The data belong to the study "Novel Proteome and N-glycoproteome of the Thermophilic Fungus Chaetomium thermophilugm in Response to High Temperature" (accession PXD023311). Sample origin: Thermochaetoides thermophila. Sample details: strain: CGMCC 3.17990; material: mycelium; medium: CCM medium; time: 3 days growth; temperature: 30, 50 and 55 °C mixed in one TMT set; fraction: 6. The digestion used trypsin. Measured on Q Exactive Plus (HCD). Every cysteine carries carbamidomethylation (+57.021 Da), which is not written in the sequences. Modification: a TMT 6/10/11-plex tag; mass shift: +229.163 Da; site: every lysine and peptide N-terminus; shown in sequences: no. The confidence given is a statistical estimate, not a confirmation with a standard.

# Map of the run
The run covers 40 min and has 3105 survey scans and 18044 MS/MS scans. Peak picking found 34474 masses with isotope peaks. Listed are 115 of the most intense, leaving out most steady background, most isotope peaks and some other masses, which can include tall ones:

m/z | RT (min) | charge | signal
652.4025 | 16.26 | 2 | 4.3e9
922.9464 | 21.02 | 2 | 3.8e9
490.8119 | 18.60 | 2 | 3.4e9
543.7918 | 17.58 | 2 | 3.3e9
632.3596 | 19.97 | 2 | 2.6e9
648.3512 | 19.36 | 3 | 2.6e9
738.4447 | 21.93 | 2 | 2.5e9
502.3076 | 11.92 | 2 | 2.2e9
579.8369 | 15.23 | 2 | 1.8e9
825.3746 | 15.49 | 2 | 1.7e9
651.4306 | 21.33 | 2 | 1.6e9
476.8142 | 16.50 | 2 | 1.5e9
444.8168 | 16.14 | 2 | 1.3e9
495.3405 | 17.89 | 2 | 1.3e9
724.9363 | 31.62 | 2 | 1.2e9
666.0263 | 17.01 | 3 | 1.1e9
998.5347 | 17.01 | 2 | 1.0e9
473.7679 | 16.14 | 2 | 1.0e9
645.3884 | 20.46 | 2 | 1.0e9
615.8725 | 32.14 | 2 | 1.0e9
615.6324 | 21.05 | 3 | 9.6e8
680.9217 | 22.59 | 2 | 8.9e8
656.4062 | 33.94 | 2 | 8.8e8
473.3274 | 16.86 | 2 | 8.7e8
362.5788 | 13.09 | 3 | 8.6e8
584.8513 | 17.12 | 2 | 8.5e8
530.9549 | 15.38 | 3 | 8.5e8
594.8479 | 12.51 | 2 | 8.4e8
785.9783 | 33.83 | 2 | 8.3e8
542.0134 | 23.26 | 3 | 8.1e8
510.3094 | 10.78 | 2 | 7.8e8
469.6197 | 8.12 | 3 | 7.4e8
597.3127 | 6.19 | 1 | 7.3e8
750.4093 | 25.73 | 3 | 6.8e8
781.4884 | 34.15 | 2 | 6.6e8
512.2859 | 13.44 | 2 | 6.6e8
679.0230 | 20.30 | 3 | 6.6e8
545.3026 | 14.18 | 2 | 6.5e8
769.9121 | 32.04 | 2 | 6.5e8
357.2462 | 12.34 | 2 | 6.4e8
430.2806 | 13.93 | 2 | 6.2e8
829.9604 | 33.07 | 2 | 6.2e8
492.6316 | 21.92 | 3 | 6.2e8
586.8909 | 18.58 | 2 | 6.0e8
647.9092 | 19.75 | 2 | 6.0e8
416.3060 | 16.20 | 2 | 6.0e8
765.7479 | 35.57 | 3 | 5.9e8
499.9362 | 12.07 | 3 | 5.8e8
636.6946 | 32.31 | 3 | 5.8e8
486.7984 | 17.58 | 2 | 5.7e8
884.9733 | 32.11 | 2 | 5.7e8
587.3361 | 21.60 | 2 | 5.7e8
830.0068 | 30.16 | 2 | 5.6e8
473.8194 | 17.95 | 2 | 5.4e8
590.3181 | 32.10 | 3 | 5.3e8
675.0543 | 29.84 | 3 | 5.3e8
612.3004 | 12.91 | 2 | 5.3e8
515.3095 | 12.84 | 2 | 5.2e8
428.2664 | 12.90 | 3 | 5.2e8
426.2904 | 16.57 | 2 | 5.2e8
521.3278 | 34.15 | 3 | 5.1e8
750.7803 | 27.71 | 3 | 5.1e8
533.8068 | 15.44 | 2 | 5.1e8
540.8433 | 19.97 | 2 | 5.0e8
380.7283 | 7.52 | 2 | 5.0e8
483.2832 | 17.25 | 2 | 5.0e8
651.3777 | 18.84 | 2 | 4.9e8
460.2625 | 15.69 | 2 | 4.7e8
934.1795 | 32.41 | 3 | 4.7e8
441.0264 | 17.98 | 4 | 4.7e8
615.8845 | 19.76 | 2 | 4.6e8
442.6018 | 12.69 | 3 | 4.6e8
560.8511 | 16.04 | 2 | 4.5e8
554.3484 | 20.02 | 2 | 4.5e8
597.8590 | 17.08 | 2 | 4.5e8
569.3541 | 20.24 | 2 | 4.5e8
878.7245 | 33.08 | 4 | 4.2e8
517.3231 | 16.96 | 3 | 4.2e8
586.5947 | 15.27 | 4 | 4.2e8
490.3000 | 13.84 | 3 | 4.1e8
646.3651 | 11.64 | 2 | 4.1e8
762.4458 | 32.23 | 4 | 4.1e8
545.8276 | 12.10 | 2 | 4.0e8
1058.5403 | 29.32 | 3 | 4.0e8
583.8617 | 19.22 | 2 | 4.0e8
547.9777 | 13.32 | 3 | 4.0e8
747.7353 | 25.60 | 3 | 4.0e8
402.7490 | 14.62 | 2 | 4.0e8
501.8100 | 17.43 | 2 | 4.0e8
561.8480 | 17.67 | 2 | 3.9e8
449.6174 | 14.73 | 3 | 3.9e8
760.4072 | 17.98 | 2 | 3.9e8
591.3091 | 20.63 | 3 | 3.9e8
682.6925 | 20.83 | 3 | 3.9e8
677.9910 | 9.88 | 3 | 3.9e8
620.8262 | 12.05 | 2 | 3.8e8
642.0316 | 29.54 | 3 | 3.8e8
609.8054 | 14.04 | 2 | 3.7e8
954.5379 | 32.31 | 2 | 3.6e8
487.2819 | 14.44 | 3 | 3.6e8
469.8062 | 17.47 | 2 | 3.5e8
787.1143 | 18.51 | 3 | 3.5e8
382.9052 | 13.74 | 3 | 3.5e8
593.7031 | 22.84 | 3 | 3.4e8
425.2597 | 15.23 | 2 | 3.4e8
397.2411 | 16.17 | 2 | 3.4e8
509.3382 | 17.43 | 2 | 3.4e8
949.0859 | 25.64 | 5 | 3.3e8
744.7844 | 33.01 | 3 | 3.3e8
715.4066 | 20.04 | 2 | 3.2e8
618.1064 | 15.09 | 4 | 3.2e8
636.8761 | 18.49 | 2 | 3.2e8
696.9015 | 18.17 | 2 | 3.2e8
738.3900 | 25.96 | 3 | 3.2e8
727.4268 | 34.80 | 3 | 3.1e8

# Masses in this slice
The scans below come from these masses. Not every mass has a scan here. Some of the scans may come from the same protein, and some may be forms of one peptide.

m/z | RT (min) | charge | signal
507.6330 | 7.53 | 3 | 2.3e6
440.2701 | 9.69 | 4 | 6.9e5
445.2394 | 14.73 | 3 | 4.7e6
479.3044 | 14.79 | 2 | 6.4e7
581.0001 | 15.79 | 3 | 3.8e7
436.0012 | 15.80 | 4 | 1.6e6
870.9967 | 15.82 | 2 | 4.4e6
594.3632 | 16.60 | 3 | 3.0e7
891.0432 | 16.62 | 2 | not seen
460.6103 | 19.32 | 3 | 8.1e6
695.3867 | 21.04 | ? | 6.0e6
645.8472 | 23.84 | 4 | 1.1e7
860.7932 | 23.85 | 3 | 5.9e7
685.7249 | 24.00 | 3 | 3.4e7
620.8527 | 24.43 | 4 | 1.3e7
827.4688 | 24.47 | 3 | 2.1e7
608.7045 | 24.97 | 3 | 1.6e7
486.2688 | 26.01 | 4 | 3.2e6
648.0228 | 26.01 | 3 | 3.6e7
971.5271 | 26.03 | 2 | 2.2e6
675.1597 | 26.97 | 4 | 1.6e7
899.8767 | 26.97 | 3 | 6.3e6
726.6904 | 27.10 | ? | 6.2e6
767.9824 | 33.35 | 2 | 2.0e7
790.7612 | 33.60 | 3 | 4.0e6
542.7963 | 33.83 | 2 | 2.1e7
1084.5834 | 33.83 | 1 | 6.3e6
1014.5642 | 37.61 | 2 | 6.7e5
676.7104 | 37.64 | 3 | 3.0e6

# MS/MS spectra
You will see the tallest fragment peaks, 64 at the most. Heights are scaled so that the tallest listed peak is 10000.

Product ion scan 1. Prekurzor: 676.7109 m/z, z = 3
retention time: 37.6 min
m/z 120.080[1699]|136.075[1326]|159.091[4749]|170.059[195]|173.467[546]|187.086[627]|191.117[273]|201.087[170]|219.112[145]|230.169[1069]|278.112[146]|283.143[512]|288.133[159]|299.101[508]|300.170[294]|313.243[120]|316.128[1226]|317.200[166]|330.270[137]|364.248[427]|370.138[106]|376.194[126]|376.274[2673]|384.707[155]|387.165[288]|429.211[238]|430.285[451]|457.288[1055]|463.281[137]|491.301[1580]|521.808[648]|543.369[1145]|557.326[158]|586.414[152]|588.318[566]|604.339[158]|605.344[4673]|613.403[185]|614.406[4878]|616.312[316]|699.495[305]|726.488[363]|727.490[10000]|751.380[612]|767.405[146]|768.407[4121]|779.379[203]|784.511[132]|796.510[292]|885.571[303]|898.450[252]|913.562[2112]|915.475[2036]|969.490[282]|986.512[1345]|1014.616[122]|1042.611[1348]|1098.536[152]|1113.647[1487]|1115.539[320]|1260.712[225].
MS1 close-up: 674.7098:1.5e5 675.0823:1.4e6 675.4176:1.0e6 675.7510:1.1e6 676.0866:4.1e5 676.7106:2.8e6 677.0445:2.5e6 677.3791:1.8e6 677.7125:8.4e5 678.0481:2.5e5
Peak labels:
376.274: y1
491.301: y2
605.344: y3
768.407: y4
384.707: y4++
915.475: y5
986.512: y6
317.200: b1
430.285: b2
543.369: b3
614.406: b4
727.490: b5
913.562: b6
1042.611: b7
1113.647: b8
1260.712: b9
588.318: y3-NH3
751.380: y4-NH3
376.194: y4-NH3++
898.450: y5-NH3
969.490: y6-NH3
1098.536: y7-NH3
586.414: a4
699.495: a5
885.571: a6
1014.616: a7
191.117: internal AF-CO
201.087: internal EA
219.112: internal AF
278.112: internal YN
288.133: internal WE-CO
300.170: internal LW
316.128: internal WE
387.165: internal WEA
429.211: internal LWE
120.080: immonium F
136.075: immonium Y
159.091: immonium W
230.169: cleaved tag
Suggested sequence: SLLALWEAFYNDK
Estimated confidence: 0.99
Source protein: Chitin synthase (CTHT_0051660, G0SDG1, Chaetomium thermophilum)

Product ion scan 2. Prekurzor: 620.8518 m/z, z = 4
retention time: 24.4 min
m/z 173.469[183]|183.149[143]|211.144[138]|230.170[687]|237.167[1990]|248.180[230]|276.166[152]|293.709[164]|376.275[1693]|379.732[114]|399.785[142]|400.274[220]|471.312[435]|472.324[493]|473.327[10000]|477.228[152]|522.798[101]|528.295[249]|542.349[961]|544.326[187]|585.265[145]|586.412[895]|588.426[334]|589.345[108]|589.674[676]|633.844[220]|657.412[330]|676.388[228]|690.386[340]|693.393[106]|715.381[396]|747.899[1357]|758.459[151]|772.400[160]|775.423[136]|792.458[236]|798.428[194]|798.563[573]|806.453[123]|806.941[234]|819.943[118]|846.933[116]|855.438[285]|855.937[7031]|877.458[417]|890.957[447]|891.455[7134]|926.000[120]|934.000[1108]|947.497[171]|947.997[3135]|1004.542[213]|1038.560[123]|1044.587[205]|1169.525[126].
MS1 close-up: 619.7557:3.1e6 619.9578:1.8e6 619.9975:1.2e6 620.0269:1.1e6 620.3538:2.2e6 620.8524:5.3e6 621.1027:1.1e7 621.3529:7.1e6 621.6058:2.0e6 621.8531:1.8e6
Peak labels:
376.275: y1
473.327: y2
237.167: y2++
586.412: y3
293.709: y3++
400.274: b2
471.312: b3
542.349: b4
528.295: b8++
633.844: b10++
690.386: b11++
747.899: b12++
798.428: b13++
855.937: b14++
891.455: b15++
947.997: b16++
1004.542: b17++
1038.560: b8-NH3
846.933: b14-H2O++
183.149: internal IP-CO
211.144: internal IP
230.170: cleaved tag
Suggested sequence: GIAAPMERPNIDTDAIIPK
Estimated confidence: 0.99
Source protein: 3-isopropylmalate dehydratase (CTHT_0030240, G0S3Q4, Chaetomium thermophilum)

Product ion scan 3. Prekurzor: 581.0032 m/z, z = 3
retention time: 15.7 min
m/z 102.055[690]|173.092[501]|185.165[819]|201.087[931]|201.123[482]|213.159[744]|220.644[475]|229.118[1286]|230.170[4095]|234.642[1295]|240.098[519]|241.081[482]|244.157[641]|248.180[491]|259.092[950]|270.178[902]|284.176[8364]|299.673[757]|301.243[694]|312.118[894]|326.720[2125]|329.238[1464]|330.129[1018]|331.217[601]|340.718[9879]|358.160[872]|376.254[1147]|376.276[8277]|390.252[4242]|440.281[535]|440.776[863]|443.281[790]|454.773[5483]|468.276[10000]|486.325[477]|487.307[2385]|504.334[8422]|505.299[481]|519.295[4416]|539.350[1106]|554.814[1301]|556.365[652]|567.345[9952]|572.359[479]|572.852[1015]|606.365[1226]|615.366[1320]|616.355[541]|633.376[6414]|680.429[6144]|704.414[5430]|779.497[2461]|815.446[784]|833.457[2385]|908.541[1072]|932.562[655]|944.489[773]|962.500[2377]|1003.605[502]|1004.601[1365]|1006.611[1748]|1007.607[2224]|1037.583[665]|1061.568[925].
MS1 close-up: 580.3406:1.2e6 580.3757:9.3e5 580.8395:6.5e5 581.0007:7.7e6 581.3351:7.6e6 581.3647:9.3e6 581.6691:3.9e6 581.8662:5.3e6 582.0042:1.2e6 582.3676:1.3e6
Peak labels:
376.276: y1
504.334: y2
633.376: y3
704.414: y4
833.457: y5
962.500: y6
1061.568: y7
331.217: b1
468.276: b2
234.642: b2++
567.345: b3
284.176: b3++
680.429: b4
340.718: b4++
779.497: b5
390.252: b5++
908.541: b6
454.773: b6++
1037.583: b7
519.295: b7++
554.814: b8++
486.325: y2-H2O
487.307: y2-NH3
244.157: y2-NH3++
615.366: y3-H2O
616.355: y3-NH3
815.446: y5-H2O
944.489: y6-H2O
440.281: a2
539.350: a3
173.092: internal EA-CO
185.165: internal VL-CO
201.087: internal EA
201.123: internal VE-CO
213.159: internal VL
229.118: internal VE
241.081: internal EE-H2O
259.092: internal EE
312.118: internal EEA-H2O
330.129: internal EEA
358.160: internal VEE
102.055: immonium E
230.170: cleaved tag
Suggested sequence: THVLVEEAEQK
Estimated confidence: 0.90
Source protein: enoyl-[acyl-carrier-protein] reductase (CTHT_0013250, G0S1D9, Chaetomium thermophilum)

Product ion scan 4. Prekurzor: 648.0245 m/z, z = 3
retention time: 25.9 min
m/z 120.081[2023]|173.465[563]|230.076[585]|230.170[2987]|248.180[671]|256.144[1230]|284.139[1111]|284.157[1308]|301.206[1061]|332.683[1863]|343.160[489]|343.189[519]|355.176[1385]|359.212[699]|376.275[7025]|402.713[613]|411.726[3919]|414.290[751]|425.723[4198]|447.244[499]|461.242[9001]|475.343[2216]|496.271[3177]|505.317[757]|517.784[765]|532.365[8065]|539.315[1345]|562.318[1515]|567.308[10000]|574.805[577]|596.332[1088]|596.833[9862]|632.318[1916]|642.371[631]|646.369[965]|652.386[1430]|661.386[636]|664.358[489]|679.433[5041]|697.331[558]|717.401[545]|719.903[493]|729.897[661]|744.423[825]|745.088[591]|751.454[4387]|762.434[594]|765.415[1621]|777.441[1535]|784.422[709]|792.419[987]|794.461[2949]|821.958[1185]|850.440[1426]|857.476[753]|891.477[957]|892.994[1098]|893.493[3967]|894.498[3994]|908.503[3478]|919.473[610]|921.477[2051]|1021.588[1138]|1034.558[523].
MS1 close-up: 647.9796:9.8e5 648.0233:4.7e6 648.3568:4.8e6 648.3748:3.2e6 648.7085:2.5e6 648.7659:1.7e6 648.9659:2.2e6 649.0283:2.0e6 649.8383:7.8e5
Peak labels:
376.275: y1
475.343: y2
532.365: y3
679.433: y4
794.461: y5
908.503: y6
1021.588: y7
359.212: b1
496.271: b2
567.308: b3
284.157: b3++
664.358: b4
332.683: b4++
850.440: b5
425.723: b5++
921.477: b6
461.242: b6++
1034.558: b7
517.784: b7++
574.805: b8++
632.318: b9++
891.477: y6-NH3
539.315: a3
230.076: internal ND
256.144: internal PW-CO
284.139: internal PW
343.160: internal LND
355.176: internal APW
697.331: internal PWALND
120.081: immonium F
230.170: cleaved tag
Suggested sequence: EHAPWALNDFGVK
Estimated confidence: 0.99
Source protein: 3-isopropylmalate dehydratase (CTHT_0030240, G0S3Q4, Chaetomium thermophilum)

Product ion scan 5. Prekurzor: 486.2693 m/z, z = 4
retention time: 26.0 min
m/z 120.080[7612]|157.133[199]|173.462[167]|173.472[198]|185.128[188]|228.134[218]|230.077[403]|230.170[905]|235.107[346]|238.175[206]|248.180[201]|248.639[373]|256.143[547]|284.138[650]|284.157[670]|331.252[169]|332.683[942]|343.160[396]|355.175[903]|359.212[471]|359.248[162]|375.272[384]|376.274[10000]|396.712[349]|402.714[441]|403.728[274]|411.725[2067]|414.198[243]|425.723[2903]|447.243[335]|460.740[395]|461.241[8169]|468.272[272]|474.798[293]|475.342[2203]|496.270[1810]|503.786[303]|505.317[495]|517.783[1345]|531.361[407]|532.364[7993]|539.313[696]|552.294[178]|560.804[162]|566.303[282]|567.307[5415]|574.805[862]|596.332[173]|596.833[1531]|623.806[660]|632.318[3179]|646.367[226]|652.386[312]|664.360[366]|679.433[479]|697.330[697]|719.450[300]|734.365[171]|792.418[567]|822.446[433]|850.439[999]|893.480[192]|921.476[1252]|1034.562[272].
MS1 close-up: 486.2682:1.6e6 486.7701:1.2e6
The same neutral mass as scan 4, in a different charge state and at about the same time. Shared peaks include scan 4's b7, b7++, b8++, b9++, y1, y2, y3 and y4.
Peak labels:
376.274: y1
475.342: y2
238.175: y2++
532.364: y3
679.433: y4
359.212: b1
496.270: b2
248.639: b2++
567.307: b3
284.157: b3++
664.360: b4
332.683: b4++
850.439: b5
425.723: b5++
921.476: b6
461.241: b6++
1034.562: b7
517.783: b7++
574.805: b8++
632.318: b9++
734.365: b11++
359.248: y1-NH3
623.806: b9-NH3++
468.272: a2
539.313: a3
822.446: a5
893.480: a6
157.133: internal AL-CO
185.128: internal AL
228.134: internal LN
230.077: internal ND
256.143: internal PW-CO
284.138: internal PW
343.160: internal LND
355.175: internal APW
414.198: internal ALND
697.330: internal PWALND
120.080: immonium F
230.170: cleaved tag
Suggested sequence: EHAPWALNDFGVK
Estimated confidence: 0.99
Source protein: 3-isopropylmalate dehydratase (CTHT_0030240, G0S3Q4, Chaetomium thermophilum)

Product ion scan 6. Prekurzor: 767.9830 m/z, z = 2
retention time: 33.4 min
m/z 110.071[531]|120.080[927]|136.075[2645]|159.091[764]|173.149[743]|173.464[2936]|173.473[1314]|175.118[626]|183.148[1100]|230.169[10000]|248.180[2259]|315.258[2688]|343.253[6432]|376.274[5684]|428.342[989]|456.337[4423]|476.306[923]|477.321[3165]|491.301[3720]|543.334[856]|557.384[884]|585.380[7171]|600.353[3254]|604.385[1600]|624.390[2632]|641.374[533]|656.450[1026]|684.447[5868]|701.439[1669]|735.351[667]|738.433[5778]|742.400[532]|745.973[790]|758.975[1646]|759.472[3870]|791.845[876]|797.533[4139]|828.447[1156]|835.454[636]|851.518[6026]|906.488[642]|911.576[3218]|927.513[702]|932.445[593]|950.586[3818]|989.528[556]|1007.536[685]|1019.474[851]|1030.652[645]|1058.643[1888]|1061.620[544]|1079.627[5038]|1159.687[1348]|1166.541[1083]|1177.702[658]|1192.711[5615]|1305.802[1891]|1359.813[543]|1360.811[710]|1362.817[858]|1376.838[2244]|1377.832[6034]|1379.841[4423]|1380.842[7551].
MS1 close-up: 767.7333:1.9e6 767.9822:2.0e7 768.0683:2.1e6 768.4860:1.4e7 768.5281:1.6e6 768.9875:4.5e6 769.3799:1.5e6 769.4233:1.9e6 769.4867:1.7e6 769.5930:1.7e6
Peak labels:
376.274: y1
477.321: y2
624.390: y3
738.433: y4
851.518: y5
950.586: y6
1079.627: y7
1192.711: y8
343.253: b1
456.337: b2
585.380: b3
684.447: b4
797.533: b5
911.576: b6
1058.643: b7
1159.687: b8
1061.620: y7-H2O
315.258: a1
428.342: a2
557.384: a3
656.450: a4
1030.652: a7
758.975: parent-H2O++
759.472: parent-NH3++
120.080: immonium F
230.169: cleaved tag
Suggested sequence: LIEVLNFTK
Estimated confidence: 0.99
Source protein: Uncharacterized protein (CTHT_0073780, G0SHY1, Chaetomium thermophilum)

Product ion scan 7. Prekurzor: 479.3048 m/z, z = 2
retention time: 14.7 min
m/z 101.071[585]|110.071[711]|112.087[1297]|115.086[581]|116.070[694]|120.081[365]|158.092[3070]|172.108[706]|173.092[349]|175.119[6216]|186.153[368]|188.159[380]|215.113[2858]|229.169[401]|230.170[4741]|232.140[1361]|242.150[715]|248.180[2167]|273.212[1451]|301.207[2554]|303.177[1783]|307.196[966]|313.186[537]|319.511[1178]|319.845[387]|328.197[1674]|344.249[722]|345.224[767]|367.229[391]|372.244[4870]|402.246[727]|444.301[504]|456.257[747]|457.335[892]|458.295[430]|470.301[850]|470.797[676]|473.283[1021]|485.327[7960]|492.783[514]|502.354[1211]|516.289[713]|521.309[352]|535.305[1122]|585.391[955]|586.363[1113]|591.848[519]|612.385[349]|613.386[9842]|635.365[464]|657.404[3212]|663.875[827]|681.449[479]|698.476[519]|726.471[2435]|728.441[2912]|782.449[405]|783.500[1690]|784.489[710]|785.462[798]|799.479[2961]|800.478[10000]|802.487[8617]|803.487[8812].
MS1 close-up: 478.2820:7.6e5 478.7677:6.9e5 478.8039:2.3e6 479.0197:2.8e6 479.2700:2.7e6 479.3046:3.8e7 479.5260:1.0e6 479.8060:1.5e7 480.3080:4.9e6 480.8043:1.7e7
Peak labels:
175.119: y1
232.140: y2
345.224: y3
473.283: y4
586.363: y5
657.404: y6
301.207: b1
372.244: b2
485.327: b3
613.386: b4
726.471: b5
158.092: y1-NH3
215.113: y2-NH3
328.197: y3-NH3
456.257: y4-NH3
273.212: a1
344.249: a2
457.335: a3
585.391: a4
698.476: a5
470.301: parent-H2O++
470.797: parent-NH3++
242.150: internal IQ
313.186: internal AIQ
101.071: immonium Q
112.087: immonium R-NH3
230.170: cleaved tag
Suggested sequence: AAIQLGR
Estimated confidence: 0.99
Source protein: enoyl-[acyl-carrier-protein] reductase (CTHT_0013250, G0S1D9, Chaetomium thermophilum)

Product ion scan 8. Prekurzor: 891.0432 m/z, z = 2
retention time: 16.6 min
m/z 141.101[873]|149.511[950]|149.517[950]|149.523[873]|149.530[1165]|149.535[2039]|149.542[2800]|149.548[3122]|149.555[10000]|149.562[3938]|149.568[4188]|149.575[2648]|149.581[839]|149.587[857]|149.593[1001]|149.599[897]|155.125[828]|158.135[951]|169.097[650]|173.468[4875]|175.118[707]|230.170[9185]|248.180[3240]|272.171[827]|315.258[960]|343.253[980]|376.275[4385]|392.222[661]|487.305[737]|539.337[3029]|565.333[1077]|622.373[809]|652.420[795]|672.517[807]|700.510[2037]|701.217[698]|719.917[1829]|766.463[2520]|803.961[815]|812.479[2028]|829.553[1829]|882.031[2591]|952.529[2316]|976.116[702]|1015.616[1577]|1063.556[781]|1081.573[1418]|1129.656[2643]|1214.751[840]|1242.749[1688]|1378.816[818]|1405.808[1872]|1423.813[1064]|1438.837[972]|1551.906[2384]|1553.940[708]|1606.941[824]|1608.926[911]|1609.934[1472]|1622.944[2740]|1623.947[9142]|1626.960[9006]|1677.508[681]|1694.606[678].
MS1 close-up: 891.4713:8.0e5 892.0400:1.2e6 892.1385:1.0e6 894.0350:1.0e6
Peak labels:
376.275: y1
539.337: y2
652.420: y3
766.463: y4
952.529: y6
1081.573: y7
1438.837: y8
719.917: y8++
343.253: b1
700.510: b2
829.553: b3
1015.616: b5
1129.656: b6
565.333: b6++
1242.749: b7
1405.808: b8
1063.556: y7-H2O
315.258: a1
672.517: a2
1214.751: a7
882.031: parent-H2O++
230.170: cleaved tag
Suggested sequence: LKEGENIYK
Estimated confidence: 0.99
Source protein: Prefoldin subunit 6 (CTHT_0018530, G0S2U6, Chaetomium thermophilum)

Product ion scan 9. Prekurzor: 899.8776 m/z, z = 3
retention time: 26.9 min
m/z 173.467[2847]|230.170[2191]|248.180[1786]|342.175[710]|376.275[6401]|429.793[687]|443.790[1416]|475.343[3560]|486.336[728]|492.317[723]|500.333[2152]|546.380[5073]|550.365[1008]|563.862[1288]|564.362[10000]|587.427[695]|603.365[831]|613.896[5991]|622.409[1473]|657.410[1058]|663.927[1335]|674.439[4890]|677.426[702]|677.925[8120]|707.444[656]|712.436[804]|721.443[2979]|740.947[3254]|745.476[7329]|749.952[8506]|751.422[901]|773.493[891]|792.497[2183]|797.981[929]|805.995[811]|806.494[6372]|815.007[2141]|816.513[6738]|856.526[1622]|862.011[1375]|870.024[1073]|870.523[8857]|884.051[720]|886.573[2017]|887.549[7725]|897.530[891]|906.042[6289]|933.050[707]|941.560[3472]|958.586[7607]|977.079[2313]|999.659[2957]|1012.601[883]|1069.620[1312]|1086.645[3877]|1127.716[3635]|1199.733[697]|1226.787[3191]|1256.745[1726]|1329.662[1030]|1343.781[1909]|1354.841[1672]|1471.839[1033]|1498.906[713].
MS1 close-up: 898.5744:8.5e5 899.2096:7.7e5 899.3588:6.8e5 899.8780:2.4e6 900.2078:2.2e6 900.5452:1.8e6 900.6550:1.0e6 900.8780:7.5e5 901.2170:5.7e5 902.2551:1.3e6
Peak labels:
376.275: y1
475.343: y2
546.380: y3
674.439: y4
745.476: y5
816.513: y6
887.549: y7
958.586: y8
1086.645: y9
1199.733: y10
1256.745: y11
1343.781: y12
1471.839: y13
587.427: b1
773.493: b3
886.573: b4
443.790: b4++
999.659: b5
500.333: b5++
1127.716: b6
564.362: b6++
1226.787: b7
613.896: b7++
1354.841: b8
677.925: b8++
721.443: b9++
1498.906: b10
749.952: b10++
806.494: b11++
870.523: b12++
906.042: b13++
941.560: b14++
977.079: b15++
1012.601: b16++
657.410: y4-NH3
1069.620: y9-NH3
712.436: b9-H2O++
740.947: b10-H2O++
797.981: b11-NH3++
862.011: b12-NH3++
897.530: b13-NH3++
933.050: b14-NH3++
342.175: internal QAAA
230.170: cleaved tag
Suggested sequence: KGEIIQVQSGLQAAAAQAVK
Estimated confidence: 0.99
Source protein: Prefoldin subunit 6 (CTHT_0018530, G0S2U6, Chaetomium thermophilum)

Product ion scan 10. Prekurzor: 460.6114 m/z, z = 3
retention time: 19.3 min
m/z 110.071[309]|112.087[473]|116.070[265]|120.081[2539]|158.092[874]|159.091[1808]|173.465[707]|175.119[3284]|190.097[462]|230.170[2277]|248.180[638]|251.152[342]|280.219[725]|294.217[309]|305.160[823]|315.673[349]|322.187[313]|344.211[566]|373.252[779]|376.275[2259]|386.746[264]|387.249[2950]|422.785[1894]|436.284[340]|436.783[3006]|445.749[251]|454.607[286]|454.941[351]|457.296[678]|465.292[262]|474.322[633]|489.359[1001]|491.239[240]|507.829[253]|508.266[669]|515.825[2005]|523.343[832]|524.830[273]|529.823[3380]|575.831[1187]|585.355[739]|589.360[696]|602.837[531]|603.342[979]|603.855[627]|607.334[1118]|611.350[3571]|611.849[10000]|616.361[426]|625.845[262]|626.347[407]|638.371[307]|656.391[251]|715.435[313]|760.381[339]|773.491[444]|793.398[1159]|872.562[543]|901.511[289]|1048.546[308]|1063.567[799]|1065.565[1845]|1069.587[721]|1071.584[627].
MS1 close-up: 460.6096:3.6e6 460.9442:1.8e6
Peak labels:
175.119: y1
322.187: y2
508.266: y3
607.334: y4
793.398: y6
294.217: b1++
773.491: b3
387.249: b3++
872.562: b4
436.783: b4++
529.823: b5++
158.092: y1-NH3
305.160: y2-NH3
491.239: y3-NH3
454.607: parent-H2O+++
112.087: immonium R-NH3
120.081: immonium F
159.091: immonium W
230.170: cleaved tag
454.941: parent-H2O+++ isotope
Suggested sequence: KGEVWFR
Estimated confidence: 0.99
Source protein: Hydrolase-like protein (CTHT_0005610, G0RY67, Chaetomium thermophilum)

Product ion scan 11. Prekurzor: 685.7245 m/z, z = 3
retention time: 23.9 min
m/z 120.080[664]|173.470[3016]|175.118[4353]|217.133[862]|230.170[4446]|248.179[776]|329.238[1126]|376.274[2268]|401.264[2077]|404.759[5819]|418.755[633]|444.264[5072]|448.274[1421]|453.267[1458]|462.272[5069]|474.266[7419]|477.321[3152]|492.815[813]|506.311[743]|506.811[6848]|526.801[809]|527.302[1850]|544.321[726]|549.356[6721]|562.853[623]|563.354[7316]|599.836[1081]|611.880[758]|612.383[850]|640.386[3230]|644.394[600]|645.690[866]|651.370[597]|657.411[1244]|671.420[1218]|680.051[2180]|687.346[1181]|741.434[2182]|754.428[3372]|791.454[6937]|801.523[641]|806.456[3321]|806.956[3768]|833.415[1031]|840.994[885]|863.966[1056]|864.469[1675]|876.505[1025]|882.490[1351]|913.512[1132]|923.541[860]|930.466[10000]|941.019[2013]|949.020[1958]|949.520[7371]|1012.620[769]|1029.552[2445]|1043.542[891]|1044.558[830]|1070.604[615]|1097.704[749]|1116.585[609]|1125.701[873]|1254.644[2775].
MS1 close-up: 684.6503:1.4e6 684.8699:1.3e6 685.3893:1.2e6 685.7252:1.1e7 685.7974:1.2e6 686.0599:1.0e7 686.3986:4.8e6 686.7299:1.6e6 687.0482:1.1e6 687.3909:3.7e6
Peak labels:
175.118: y1
474.266: y4
833.415: y7
930.466: y8
1043.542: y9
1254.644: y11
806.456: y12++
863.966: y13++
329.238: b1
444.264: b2
801.523: b3
401.264: b3++
1012.620: b5
506.811: b5++
1125.701: b6
563.354: b6++
611.880: b7++
791.454: b10++
840.994: b11++
876.505: b12++
941.019: b13++
1097.704: a6
680.051: parent-NH3+++
120.080: immonium F
230.170: cleaved tag
612.383: b7++ isotope
806.956: y12++ isotope
864.469: y13++ isotope
Suggested sequence: VDKPNLPFPDVAER
Estimated confidence: 0.99
Source protein: Alpha-aminoadipate reductase (CTHT_0055440, G0SC05, Chaetomium thermophilum)

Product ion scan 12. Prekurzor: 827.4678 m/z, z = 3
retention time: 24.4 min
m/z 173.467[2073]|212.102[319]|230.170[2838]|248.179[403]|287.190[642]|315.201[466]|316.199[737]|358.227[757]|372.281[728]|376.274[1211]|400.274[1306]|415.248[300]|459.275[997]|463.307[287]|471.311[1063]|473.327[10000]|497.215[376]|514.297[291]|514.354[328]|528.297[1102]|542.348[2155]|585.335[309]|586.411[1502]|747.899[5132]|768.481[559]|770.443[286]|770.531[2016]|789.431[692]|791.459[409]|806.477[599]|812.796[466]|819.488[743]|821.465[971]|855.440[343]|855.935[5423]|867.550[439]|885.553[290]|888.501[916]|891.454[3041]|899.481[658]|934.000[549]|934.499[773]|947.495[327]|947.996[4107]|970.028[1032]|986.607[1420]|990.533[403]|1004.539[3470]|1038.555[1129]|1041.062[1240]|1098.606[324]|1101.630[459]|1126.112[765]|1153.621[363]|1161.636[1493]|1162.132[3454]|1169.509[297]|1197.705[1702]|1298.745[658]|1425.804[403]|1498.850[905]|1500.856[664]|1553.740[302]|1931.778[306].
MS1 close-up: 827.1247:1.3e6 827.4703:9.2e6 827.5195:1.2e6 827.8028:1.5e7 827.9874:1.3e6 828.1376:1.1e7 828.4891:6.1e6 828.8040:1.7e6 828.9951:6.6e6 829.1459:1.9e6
The same neutral mass as scan 2, in a different charge state and at about the same time. The peaks in common include scan 2's b12++, b14++, b15++, b16++, b17++, y1, y2 and y3.
Peak labels:
376.274: y1
473.327: y2
586.411: y3
770.531: y5
885.553: y6
986.607: y7
1101.630: y8
1425.804: y11
791.459: y12++
970.028: y15++
1041.062: y17++
287.190: b1
400.274: b2
471.311: b3
542.348: b4
770.443: b6
899.481: b7
528.297: b8++
747.899: b12++
855.935: b14++
891.454: b15++
947.996: b16++
1004.539: b17++
867.550: y6-H2O
1038.555: b8-NH3
372.281: a2
514.354: a4
821.465: parent-H2O+++
212.102: internal PN
230.170: cleaved tag
Suggested sequence: GIAAPMERPNIDTDAIIPK
Estimated confidence: 0.99
Source protein: 3-isopropylmalate dehydratase (CTHT_0030240, G0S3Q4, Chaetomium thermophilum)

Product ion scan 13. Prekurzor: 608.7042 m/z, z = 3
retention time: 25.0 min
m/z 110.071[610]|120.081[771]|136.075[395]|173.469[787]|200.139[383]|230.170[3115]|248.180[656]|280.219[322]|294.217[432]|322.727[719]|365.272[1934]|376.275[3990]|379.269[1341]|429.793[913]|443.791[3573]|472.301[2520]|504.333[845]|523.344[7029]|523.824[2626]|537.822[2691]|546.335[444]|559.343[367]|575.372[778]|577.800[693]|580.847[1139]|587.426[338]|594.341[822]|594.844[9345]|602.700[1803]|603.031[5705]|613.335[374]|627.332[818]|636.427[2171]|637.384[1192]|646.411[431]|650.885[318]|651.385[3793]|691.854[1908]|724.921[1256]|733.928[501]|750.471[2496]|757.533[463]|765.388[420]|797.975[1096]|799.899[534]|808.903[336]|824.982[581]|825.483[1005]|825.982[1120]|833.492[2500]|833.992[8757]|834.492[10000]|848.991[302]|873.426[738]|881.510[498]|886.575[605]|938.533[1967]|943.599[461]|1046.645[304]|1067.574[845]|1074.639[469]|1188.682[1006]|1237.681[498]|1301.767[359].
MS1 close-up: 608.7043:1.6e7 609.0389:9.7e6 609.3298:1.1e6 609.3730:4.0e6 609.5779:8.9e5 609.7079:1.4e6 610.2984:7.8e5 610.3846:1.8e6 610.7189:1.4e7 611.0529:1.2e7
Peak labels:
376.275: y1
523.344: y2
636.427: y3
750.471: y4
881.510: y5
938.533: y6
1067.574: y7
1237.681: y9
587.426: b1
294.217: b1++
322.727: b2++
757.533: b3
379.269: b3++
886.575: b4
443.791: b4++
943.599: b5
472.301: b5++
1074.639: b6
537.822: b6++
1188.682: b7
594.844: b7++
1301.767: b8
651.385: b8++
724.921: b9++
1046.645: a6
602.700: parent-H2O+++
603.031: parent-NH3+++
120.081: immonium F
230.170: cleaved tag
Suggested sequence: KGIEGMNIFK
Estimated confidence: 0.99
Source protein: Chitin synthase (CTHT_0051660, G0SDG1, Chaetomium thermophilum)

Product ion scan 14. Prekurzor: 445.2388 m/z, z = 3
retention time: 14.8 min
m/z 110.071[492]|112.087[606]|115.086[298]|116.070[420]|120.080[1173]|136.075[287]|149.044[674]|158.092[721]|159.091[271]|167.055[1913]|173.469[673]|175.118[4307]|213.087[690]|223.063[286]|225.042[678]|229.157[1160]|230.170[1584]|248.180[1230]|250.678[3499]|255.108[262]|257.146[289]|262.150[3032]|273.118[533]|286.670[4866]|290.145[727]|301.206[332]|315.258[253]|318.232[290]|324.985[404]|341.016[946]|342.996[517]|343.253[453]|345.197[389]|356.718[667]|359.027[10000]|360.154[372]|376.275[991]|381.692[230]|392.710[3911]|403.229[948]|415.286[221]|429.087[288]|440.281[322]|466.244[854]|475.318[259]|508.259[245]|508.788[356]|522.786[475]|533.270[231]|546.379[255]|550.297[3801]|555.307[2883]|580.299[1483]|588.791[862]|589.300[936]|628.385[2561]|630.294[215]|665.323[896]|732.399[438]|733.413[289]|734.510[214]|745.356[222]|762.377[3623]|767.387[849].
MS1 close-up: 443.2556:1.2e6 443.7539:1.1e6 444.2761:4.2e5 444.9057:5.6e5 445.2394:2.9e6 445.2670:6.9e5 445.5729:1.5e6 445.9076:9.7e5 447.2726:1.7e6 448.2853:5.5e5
Peak labels:
175.118: y1
290.145: y2
403.229: y3
550.297: y4
665.323: y5
762.377: y6
381.692: y6++
301.206: b1
229.157: b2++
286.670: b3++
392.710: b5++
466.244: b6++
522.786: b7++
580.299: b8++
158.092: y1-NH3
273.118: y2-NH3
533.270: y4-NH3
745.356: y6-NH3
440.281: b2-NH3
555.307: b3-NH3
767.387: b5-NH3
213.087: internal DP
360.154: internal PDF
112.087: immonium R-NH3
120.080: immonium F
230.170: cleaved tag
Suggested sequence: ARDPDFLDR
Estimated confidence: 0.99
Source protein: Alpha-aminoadipate reductase (CTHT_0055440, G0SC05, Chaetomium thermophilum)

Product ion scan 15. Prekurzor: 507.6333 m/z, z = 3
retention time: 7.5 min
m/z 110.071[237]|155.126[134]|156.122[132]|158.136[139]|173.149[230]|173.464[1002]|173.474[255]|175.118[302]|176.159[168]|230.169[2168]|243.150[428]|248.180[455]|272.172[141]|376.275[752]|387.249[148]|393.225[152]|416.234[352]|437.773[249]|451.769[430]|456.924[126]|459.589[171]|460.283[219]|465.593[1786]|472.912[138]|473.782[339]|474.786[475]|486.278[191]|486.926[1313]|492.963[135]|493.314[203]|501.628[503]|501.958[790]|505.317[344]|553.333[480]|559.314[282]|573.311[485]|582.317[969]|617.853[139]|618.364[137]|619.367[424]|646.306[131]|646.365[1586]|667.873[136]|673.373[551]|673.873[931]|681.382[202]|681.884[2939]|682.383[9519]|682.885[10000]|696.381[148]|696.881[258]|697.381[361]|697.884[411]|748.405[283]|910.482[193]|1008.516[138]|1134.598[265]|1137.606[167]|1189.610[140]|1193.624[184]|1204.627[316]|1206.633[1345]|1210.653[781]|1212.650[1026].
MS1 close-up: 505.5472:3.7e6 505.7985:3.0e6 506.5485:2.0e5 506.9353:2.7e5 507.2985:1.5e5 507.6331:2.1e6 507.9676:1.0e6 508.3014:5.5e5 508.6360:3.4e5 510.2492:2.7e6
Peak labels:
376.275: y1
505.317: y2
748.405: y4
553.333: y5++
617.853: y6++
416.234: b2
387.249: b3++
451.769: b4++
573.311: b6++
501.628: parent-H2O+++
501.958: parent-NH3+++
230.169: cleaved tag
Suggested sequence: GEKENEK
Estimated confidence: 0.90
Source protein: Chitin synthase (CTHT_0051660, G0SDG1, Chaetomium thermophilum)

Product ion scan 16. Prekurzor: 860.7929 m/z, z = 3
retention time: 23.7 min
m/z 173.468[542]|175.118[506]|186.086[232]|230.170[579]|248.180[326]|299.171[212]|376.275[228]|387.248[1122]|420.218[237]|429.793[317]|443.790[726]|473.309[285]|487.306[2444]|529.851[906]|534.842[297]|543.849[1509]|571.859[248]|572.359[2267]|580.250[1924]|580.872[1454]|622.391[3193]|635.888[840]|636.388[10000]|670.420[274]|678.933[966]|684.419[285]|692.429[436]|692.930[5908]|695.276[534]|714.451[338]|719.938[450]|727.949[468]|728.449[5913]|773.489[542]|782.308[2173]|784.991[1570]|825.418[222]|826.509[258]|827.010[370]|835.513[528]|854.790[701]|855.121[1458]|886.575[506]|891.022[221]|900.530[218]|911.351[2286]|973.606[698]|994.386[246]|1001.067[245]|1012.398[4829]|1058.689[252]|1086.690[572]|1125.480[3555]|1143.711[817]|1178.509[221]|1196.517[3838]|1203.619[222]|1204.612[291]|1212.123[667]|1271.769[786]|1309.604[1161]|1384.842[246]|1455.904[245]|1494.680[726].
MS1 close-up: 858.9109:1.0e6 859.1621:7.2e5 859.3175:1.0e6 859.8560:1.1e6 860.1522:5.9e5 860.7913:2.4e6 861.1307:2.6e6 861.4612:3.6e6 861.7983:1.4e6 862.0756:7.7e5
Peak labels:
175.118: y1
420.218: y4
580.250: y5
695.276: y6
782.308: y7
911.351: y8
1012.398: y9
1125.480: y10
1196.517: y11
1309.604: y12
1494.680: y14
773.489: b3
387.248: b3++
886.575: b4
443.790: b4++
973.606: b5
487.306: b5++
1086.690: b6
543.849: b6++
1143.711: b7
572.359: b7++
1271.769: b8
636.388: b8++
1384.842: b9
692.930: b9++
728.449: b10++
784.991: b11++
835.513: b12++
1001.067: b15++
1203.619: b19++
994.386: y9-H2O
1178.509: y11-H2O
534.842: b6-H2O++
684.419: b9-NH3++
719.938: b10-NH3++
826.509: b12-H2O++
891.022: b13-H2O++
1058.689: a6
854.790: parent-H2O+++
855.121: parent-NH3+++
186.086: internal GQ
299.171: internal LGQ
230.170: cleaved tag
827.010: b12-H2O++ isotope
Suggested sequence: KGEISLGQLALTESDCSSAR
Estimated confidence: 0.99
Source protein: Peptidyl-prolyl cis-trans isomerase (CTHT_0021760, G0S3M2, Chaetomium thermophilum)

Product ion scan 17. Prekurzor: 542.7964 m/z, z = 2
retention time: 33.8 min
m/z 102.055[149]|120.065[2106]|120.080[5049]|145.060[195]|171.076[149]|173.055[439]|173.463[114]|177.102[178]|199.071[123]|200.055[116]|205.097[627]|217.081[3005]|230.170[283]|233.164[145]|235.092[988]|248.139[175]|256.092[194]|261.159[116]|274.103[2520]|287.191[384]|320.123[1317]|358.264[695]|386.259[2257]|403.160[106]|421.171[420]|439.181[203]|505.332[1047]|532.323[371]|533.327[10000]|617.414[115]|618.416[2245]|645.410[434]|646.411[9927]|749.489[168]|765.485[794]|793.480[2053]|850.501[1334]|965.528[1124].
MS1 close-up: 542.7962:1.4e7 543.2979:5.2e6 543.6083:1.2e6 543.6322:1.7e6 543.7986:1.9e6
Peak labels:
120.065: y1
235.092: y2
439.181: y4
287.191: b1
386.259: b2
533.327: b3
646.411: b4
793.480: b5
850.501: b6
965.528: b7
102.055: y1-H2O
217.081: y2-H2O
274.103: y3-H2O
421.171: y4-H2O
358.264: a2
505.332: a3
618.416: a4
765.485: a5
145.060: internal GD-CO
173.055: internal GD
177.102: internal FG-CO
205.097: internal FG
233.164: internal FI-CO
261.159: internal FI
320.123: internal FGD
120.080: immonium F
230.170: cleaved tag
Suggested sequence: GVFIFGDT
Estimated confidence: 0.99
Source protein: enoyl-[acyl-carrier-protein] reductase (CTHT_0013250, G0S1D9, Chaetomium thermophilum)

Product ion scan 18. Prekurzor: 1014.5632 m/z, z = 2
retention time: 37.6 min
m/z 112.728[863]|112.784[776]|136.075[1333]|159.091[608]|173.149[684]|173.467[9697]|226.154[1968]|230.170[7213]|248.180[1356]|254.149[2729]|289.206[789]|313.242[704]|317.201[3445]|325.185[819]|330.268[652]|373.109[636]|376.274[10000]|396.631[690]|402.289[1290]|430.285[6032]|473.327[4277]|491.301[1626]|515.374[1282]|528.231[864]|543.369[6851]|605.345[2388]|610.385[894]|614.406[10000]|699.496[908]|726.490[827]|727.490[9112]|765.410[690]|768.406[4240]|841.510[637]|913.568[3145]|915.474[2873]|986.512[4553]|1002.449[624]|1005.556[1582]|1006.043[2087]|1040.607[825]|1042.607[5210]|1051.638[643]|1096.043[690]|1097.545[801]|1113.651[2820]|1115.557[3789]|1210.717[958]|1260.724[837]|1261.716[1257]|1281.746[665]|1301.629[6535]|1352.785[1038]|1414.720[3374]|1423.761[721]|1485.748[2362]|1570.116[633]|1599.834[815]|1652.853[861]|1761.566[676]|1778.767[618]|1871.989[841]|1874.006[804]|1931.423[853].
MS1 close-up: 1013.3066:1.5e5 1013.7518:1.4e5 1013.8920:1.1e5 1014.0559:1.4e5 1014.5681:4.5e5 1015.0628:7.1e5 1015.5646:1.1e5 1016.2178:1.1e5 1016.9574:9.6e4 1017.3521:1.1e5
Same neutral mass as scan 1, in a different charge state and at about the same time. The peaks in common include that scan's b8, b9, y1, y2, y3, y4, y5 and y6.
Peak labels:
376.274: y1
491.301: y2
605.345: y3
768.406: y4
915.474: y5
986.512: y6
1115.557: y7
1301.629: y8
1414.720: y9
1485.748: y10
317.201: b1
430.285: b2
543.369: b3
614.406: b4
727.490: b5
913.568: b6
1042.607: b7
1113.651: b8
1260.724: b9
1652.853: b12
1097.545: y7-H2O
289.206: a1
402.289: a2
515.374: a3
699.496: a5
1005.556: parent-H2O++
1006.043: parent-NH3++
136.075: immonium Y
159.091: immonium W
230.170: cleaved tag
Suggested sequence: SLLALWEAFYNDK
Estimated confidence: 0.99
Source protein: Chitin synthase (CTHT_0051660, G0SDG1, Chaetomium thermophilum)

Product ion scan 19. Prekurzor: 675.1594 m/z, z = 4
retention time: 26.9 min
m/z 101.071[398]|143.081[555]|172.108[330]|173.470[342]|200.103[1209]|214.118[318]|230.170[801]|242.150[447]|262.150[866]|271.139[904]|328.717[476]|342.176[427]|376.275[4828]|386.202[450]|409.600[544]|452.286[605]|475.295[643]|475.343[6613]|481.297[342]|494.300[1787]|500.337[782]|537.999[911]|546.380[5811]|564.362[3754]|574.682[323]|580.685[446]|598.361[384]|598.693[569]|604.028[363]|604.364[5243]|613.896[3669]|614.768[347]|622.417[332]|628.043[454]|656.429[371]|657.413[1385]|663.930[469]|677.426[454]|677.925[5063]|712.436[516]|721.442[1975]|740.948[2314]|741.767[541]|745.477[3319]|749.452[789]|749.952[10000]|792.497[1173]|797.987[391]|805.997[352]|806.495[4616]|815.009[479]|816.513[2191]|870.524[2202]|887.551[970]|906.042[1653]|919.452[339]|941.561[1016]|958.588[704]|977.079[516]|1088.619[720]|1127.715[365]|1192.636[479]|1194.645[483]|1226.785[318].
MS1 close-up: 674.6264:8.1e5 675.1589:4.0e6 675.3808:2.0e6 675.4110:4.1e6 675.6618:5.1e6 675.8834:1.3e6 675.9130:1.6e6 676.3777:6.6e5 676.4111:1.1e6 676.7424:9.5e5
The same neutral mass as scan 9, at another charge and at about the same time. The peaks in common include scan 9's b15++, y1, y2, y3, y5, y6, y7 and y8.
Peak labels:
376.275: y1
475.343: y2
546.380: y3
745.477: y5
816.513: y6
887.551: y7
958.588: y8
500.337: b5++
1127.715: b6
564.362: b6++
1226.785: b7
613.896: b7++
677.925: b8++
721.442: b9++
749.952: b10++
806.495: b11++
870.524: b12++
906.042: b13++
941.561: b14++
977.079: b15++
656.429: y4-H2O
657.413: y4-NH3
712.436: b9-H2O++
740.948: b10-H2O++
797.987: b11-NH3++
143.081: internal AA
172.108: internal QA-CO
200.103: internal QA
214.118: internal AAA
242.150: internal IQ
271.139: internal QAA
342.176: internal QAAA
386.202: internal QSGL
101.071: immonium Q
230.170: cleaved tag
Suggested sequence: KGEIIQVQSGLQAAAAQAVK
Estimated confidence: 0.99
Source protein: Prefoldin subunit 6 (CTHT_0018530, G0S2U6, Chaetomium thermophilum)

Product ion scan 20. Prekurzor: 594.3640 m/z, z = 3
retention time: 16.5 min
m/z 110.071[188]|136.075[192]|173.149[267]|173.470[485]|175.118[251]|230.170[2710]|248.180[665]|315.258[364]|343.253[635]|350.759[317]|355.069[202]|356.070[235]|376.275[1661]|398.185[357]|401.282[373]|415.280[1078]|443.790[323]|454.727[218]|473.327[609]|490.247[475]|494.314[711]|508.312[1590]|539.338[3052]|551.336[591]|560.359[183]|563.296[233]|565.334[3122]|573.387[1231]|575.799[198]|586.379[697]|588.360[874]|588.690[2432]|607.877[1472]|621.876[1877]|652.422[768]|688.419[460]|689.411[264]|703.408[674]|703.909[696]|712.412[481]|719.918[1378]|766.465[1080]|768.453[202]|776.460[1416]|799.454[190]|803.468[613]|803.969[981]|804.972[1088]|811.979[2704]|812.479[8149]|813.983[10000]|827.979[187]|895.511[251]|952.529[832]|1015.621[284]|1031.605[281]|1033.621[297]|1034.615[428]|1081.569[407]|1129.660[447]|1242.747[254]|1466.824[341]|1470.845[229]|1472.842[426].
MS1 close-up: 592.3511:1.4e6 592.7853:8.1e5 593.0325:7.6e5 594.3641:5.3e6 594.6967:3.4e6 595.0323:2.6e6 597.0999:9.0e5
Same neutral mass as scan 8, in a different charge state and at about the same time. Recurring here: that scan's b7, y1, y2, y3, y4, y6, y7 and y8++.
Peak labels:
376.275: y1
539.338: y2
652.422: y3
766.465: y4
895.511: y5
952.529: y6
1081.569: y7
719.918: y8++
343.253: b1
350.759: b2++
415.280: b3++
443.790: b4++
1015.621: b5
508.312: b5++
1129.660: b6
565.334: b6++
1242.747: b7
621.876: b7++
703.408: b8++
315.258: a1
588.360: parent-H2O+++
588.690: parent-NH3+++
136.075: immonium Y
230.170: cleaved tag
703.909: b8++ isotope
Suggested sequence: LKEGENIYK
Estimated confidence: 0.99
Source protein: Prefoldin subunit 6 (CTHT_0018530, G0S2U6, Chaetomium thermophilum)

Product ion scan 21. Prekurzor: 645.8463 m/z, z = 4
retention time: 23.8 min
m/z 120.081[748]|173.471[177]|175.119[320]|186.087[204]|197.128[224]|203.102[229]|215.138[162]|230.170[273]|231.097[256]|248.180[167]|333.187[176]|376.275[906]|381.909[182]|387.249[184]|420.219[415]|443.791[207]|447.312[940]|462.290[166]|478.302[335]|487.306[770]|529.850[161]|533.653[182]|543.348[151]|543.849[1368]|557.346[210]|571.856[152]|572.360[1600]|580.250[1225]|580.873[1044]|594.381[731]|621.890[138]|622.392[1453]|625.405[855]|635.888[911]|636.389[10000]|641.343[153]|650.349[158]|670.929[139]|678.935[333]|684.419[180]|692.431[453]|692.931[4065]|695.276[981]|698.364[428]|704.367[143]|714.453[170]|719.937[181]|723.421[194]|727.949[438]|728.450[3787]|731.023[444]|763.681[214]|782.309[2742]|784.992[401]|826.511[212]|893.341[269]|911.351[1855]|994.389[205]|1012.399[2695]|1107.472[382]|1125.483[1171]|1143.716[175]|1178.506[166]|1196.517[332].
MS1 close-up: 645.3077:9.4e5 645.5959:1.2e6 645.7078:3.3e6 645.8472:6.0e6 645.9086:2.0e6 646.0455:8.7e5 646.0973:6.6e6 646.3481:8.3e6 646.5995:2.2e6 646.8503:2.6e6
Same neutral mass as scan 16, at another charge and at about the same time. Shared peaks include that scan's y4, y5, y6, y7, y8, y9, y10 and y11.
Peak labels:
175.119: y1
333.187: y3
420.219: y4
580.250: y5
695.276: y6
782.309: y7
911.351: y8
1012.399: y9
1125.483: y10
1196.517: y11
387.249: b3++
443.791: b4++
487.306: b5++
543.849: b6++
1143.716: b7
572.360: b7++
636.389: b8++
692.931: b9++
728.450: b10++
784.992: b11++
893.341: y8-H2O
994.389: y9-H2O
1107.472: y10-H2O
1178.506: y11-H2O
478.302: b5-H2O++
684.419: b9-NH3++
719.937: b10-NH3++
826.511: b12-H2O++
641.343: parent-H2O++++
186.087: internal GQ
197.128: internal LT-H2O
203.102: internal TE-CO
215.138: internal LT
231.097: internal TE
230.170: cleaved tag
Suggested sequence: KGEISLGQLALTESDCSSAR
Estimated confidence: 0.99
Source protein: Peptidyl-prolyl cis-trans isomerase (CTHT_0021760, G0S3M2, Chaetomium thermophilum)

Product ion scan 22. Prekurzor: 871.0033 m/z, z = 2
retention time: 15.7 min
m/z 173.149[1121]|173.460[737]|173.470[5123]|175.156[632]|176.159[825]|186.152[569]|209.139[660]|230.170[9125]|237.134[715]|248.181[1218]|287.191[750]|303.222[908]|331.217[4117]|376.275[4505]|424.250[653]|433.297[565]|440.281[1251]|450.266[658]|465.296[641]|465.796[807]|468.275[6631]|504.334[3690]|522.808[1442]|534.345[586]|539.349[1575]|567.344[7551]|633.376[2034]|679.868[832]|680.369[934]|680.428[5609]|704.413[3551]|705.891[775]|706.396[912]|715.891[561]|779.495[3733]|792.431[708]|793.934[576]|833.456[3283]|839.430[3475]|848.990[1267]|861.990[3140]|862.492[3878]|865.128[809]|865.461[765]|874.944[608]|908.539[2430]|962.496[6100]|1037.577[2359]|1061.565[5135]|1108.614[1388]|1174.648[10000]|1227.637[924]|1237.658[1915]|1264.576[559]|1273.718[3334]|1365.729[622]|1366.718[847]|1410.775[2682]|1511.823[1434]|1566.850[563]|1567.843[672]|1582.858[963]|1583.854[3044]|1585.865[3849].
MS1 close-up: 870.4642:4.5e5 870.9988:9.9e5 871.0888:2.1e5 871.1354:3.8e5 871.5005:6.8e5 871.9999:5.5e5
The same neutral mass as scan 3, in a different charge state and at about the same time. Recurring here: that scan's b7, y1, y2, y3, y4, y5, y6 and y7.
Peak labels:
376.275: y1
504.334: y2
633.376: y3
704.413: y4
833.456: y5
962.496: y6
1061.565: y7
1174.648: y8
1273.718: y9
1410.775: y10
705.891: y10++
331.217: b1
468.275: b2
567.344: b3
680.428: b4
779.495: b5
908.539: b6
1037.577: b7
1108.614: b8
1237.658: b9
1365.729: b10
450.266: b2-H2O
303.222: a1
440.281: a2
539.349: a3
861.990: parent-H2O++
209.139: internal HV-CO
237.134: internal HV
230.170: cleaved tag
706.396: y10++ isotope
862.492: parent-H2O++ isotope
Suggested sequence: THVLVEEAEQK
Estimated confidence: 0.90
Source protein: enoyl-[acyl-carrier-protein] reductase (CTHT_0013250, G0S1D9, Chaetomium thermophilum)

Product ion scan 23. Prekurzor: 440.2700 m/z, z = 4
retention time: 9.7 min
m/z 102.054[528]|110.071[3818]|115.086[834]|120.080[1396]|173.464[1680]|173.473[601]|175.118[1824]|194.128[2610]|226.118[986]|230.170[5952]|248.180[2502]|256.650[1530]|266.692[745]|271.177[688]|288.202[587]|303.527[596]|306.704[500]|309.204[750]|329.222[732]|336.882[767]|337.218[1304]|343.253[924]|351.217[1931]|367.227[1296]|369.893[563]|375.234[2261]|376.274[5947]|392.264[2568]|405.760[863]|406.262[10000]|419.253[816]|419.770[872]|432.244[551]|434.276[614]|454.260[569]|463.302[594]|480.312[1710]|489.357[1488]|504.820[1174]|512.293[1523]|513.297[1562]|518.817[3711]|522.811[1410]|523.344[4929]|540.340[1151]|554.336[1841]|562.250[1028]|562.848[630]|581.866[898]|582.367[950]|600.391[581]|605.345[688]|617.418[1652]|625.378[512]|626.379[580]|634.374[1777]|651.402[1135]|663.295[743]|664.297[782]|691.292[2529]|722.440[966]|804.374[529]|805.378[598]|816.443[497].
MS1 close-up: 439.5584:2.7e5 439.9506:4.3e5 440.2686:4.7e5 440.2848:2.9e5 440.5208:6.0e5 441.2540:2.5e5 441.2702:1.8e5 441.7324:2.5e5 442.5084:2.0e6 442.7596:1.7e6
Peak labels:
376.274: y1
523.344: y2
651.402: y3
722.440: y4
367.227: b1
454.260: b2
406.262: b3++
271.177: b3+++
303.527: b4+++
518.817: b5++
554.336: b6++
369.893: b6+++
634.374: y3-NH3
110.071: immonium H
120.080: immonium F
230.170: cleaved tag
Suggested sequence: HSKPQAQFK
Estimated confidence: 0.99
Source protein: DNA mismatch repair protein pms1-like protein (CTHT_0034200, G0S651, Chaetomium thermophilum)
Likely co-fragmented peptide: DCGEIHSIR [z=3] - y1 175.118, y2 288.202, y3 375.234, y4 512.293, b3 562.250, y5 625.378, b4 691.292, b5 804.374

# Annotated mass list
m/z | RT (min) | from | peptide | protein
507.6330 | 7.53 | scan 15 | GEKENEK | Chitin synthase (G0SDG1)
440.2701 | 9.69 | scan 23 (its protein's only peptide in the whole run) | HSKPQAQFK | DNA mismatch repair protein pms1-like protein (G0S651) (rests on one peptide)
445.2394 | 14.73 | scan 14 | ARDPDFLDR | Alpha-aminoadipate reductase (G0SC05)
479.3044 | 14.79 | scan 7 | AAIQLGR | enoyl-[acyl-carrier-protein] reductase (G0S1D9)
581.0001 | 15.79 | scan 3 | THVLVEEAEQK | enoyl-[acyl-carrier-protein] reductase (G0S1D9)
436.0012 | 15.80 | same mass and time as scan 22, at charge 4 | THVLVEEAEQK | enoyl-[acyl-carrier-protein] reductase (G0S1D9)
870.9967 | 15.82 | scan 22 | THVLVEEAEQK | enoyl-[acyl-carrier-protein] reductase (G0S1D9)
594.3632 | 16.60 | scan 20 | LKEGENIYK | Prefoldin subunit 6 (G0S2U6)
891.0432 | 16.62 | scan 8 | LKEGENIYK | Prefoldin subunit 6 (G0S2U6)
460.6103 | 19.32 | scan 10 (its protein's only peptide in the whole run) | KGEVWFR | Hydrolase-like protein (G0RY67) (rests on one peptide)
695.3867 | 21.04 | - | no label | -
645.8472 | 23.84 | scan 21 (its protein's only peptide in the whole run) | KGEISLGQLALTESDCSSAR | Peptidyl-prolyl cis-trans isomerase (G0S3M2) (rests on one peptide)
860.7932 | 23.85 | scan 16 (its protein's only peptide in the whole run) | KGEISLGQLALTESDCSSAR | Peptidyl-prolyl cis-trans isomerase (G0S3M2) (rests on one peptide)
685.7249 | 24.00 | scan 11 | VDKPNLPFPDVAER | Alpha-aminoadipate reductase (G0SC05)
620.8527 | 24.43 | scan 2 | GIAAPMERPNIDTDAIIPK | 3-isopropylmalate dehydratase (G0S3Q4)
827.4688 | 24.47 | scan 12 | GIAAPMERPNIDTDAIIPK | 3-isopropylmalate dehydratase (G0S3Q4)
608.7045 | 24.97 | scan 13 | KGIEGMNIFK | Chitin synthase (G0SDG1)
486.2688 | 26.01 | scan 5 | EHAPWALNDFGVK | 3-isopropylmalate dehydratase (G0S3Q4)
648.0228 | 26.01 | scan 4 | EHAPWALNDFGVK | 3-isopropylmalate dehydratase (G0S3Q4)
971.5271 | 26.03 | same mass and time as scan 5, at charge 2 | EHAPWALNDFGVK | 3-isopropylmalate dehydratase (G0S3Q4)
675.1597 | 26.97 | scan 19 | KGEIIQVQSGLQAAAAQAVK | Prefoldin subunit 6 (G0S2U6)
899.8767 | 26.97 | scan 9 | KGEIIQVQSGLQAAAAQAVK | Prefoldin subunit 6 (G0S2U6)
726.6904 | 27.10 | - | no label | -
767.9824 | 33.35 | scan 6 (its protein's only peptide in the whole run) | LIEVLNFTK | Uncharacterized protein (G0SHY1) (rests on one peptide)
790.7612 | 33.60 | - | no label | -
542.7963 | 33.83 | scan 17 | GVFIFGDT | enoyl-[acyl-carrier-protein] reductase (G0S1D9)
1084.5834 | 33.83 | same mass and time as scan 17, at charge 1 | GVFIFGDT | enoyl-[acyl-carrier-protein] reductase (G0S1D9)
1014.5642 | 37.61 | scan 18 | SLLALWEAFYNDK | Chitin synthase (G0SDG1)
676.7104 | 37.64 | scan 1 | SLLALWEAFYNDK | Chitin synthase (G0SDG1)

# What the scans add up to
- Scans 1, 13, 15 and 18: 3 peptides of Chitin synthase (CTHT_0051660, G0SDG1, Chaetomium thermophilum). These scans cover residues 370-382, 468-477 and 778-784 of its 904 residues.
- Scans 2, 4, 5 and 12: 2 peptides of 3-isopropylmalate dehydratase (CTHT_0030240, G0S3Q4, Chaetomium thermophilum). These scans cover residues 553-571 and 629-641 of its 783 residues.
- Scans 3, 7, 17 and 22: 3 peptides of enoyl-[acyl-carrier-protein] reductase (CTHT_0013250, G0S1D9, Chaetomium thermophilum). These scans cover residues 167-177, 248-254 and 432-439 of its 439 residues.
- Scans 8, 9, 19 and 20: 2 peptides of Prefoldin subunit 6 (CTHT_0018530, G0S2U6, Chaetomium thermophilum). These scans cover residues 43-51 and 98-117 of its 118 residues.
- Scans 11 and 14: 2 peptides of Alpha-aminoadipate reductase (CTHT_0055440, G0SC05, Chaetomium thermophilum). These scans cover residues 360-368 and 604-617 of its 1176 residues.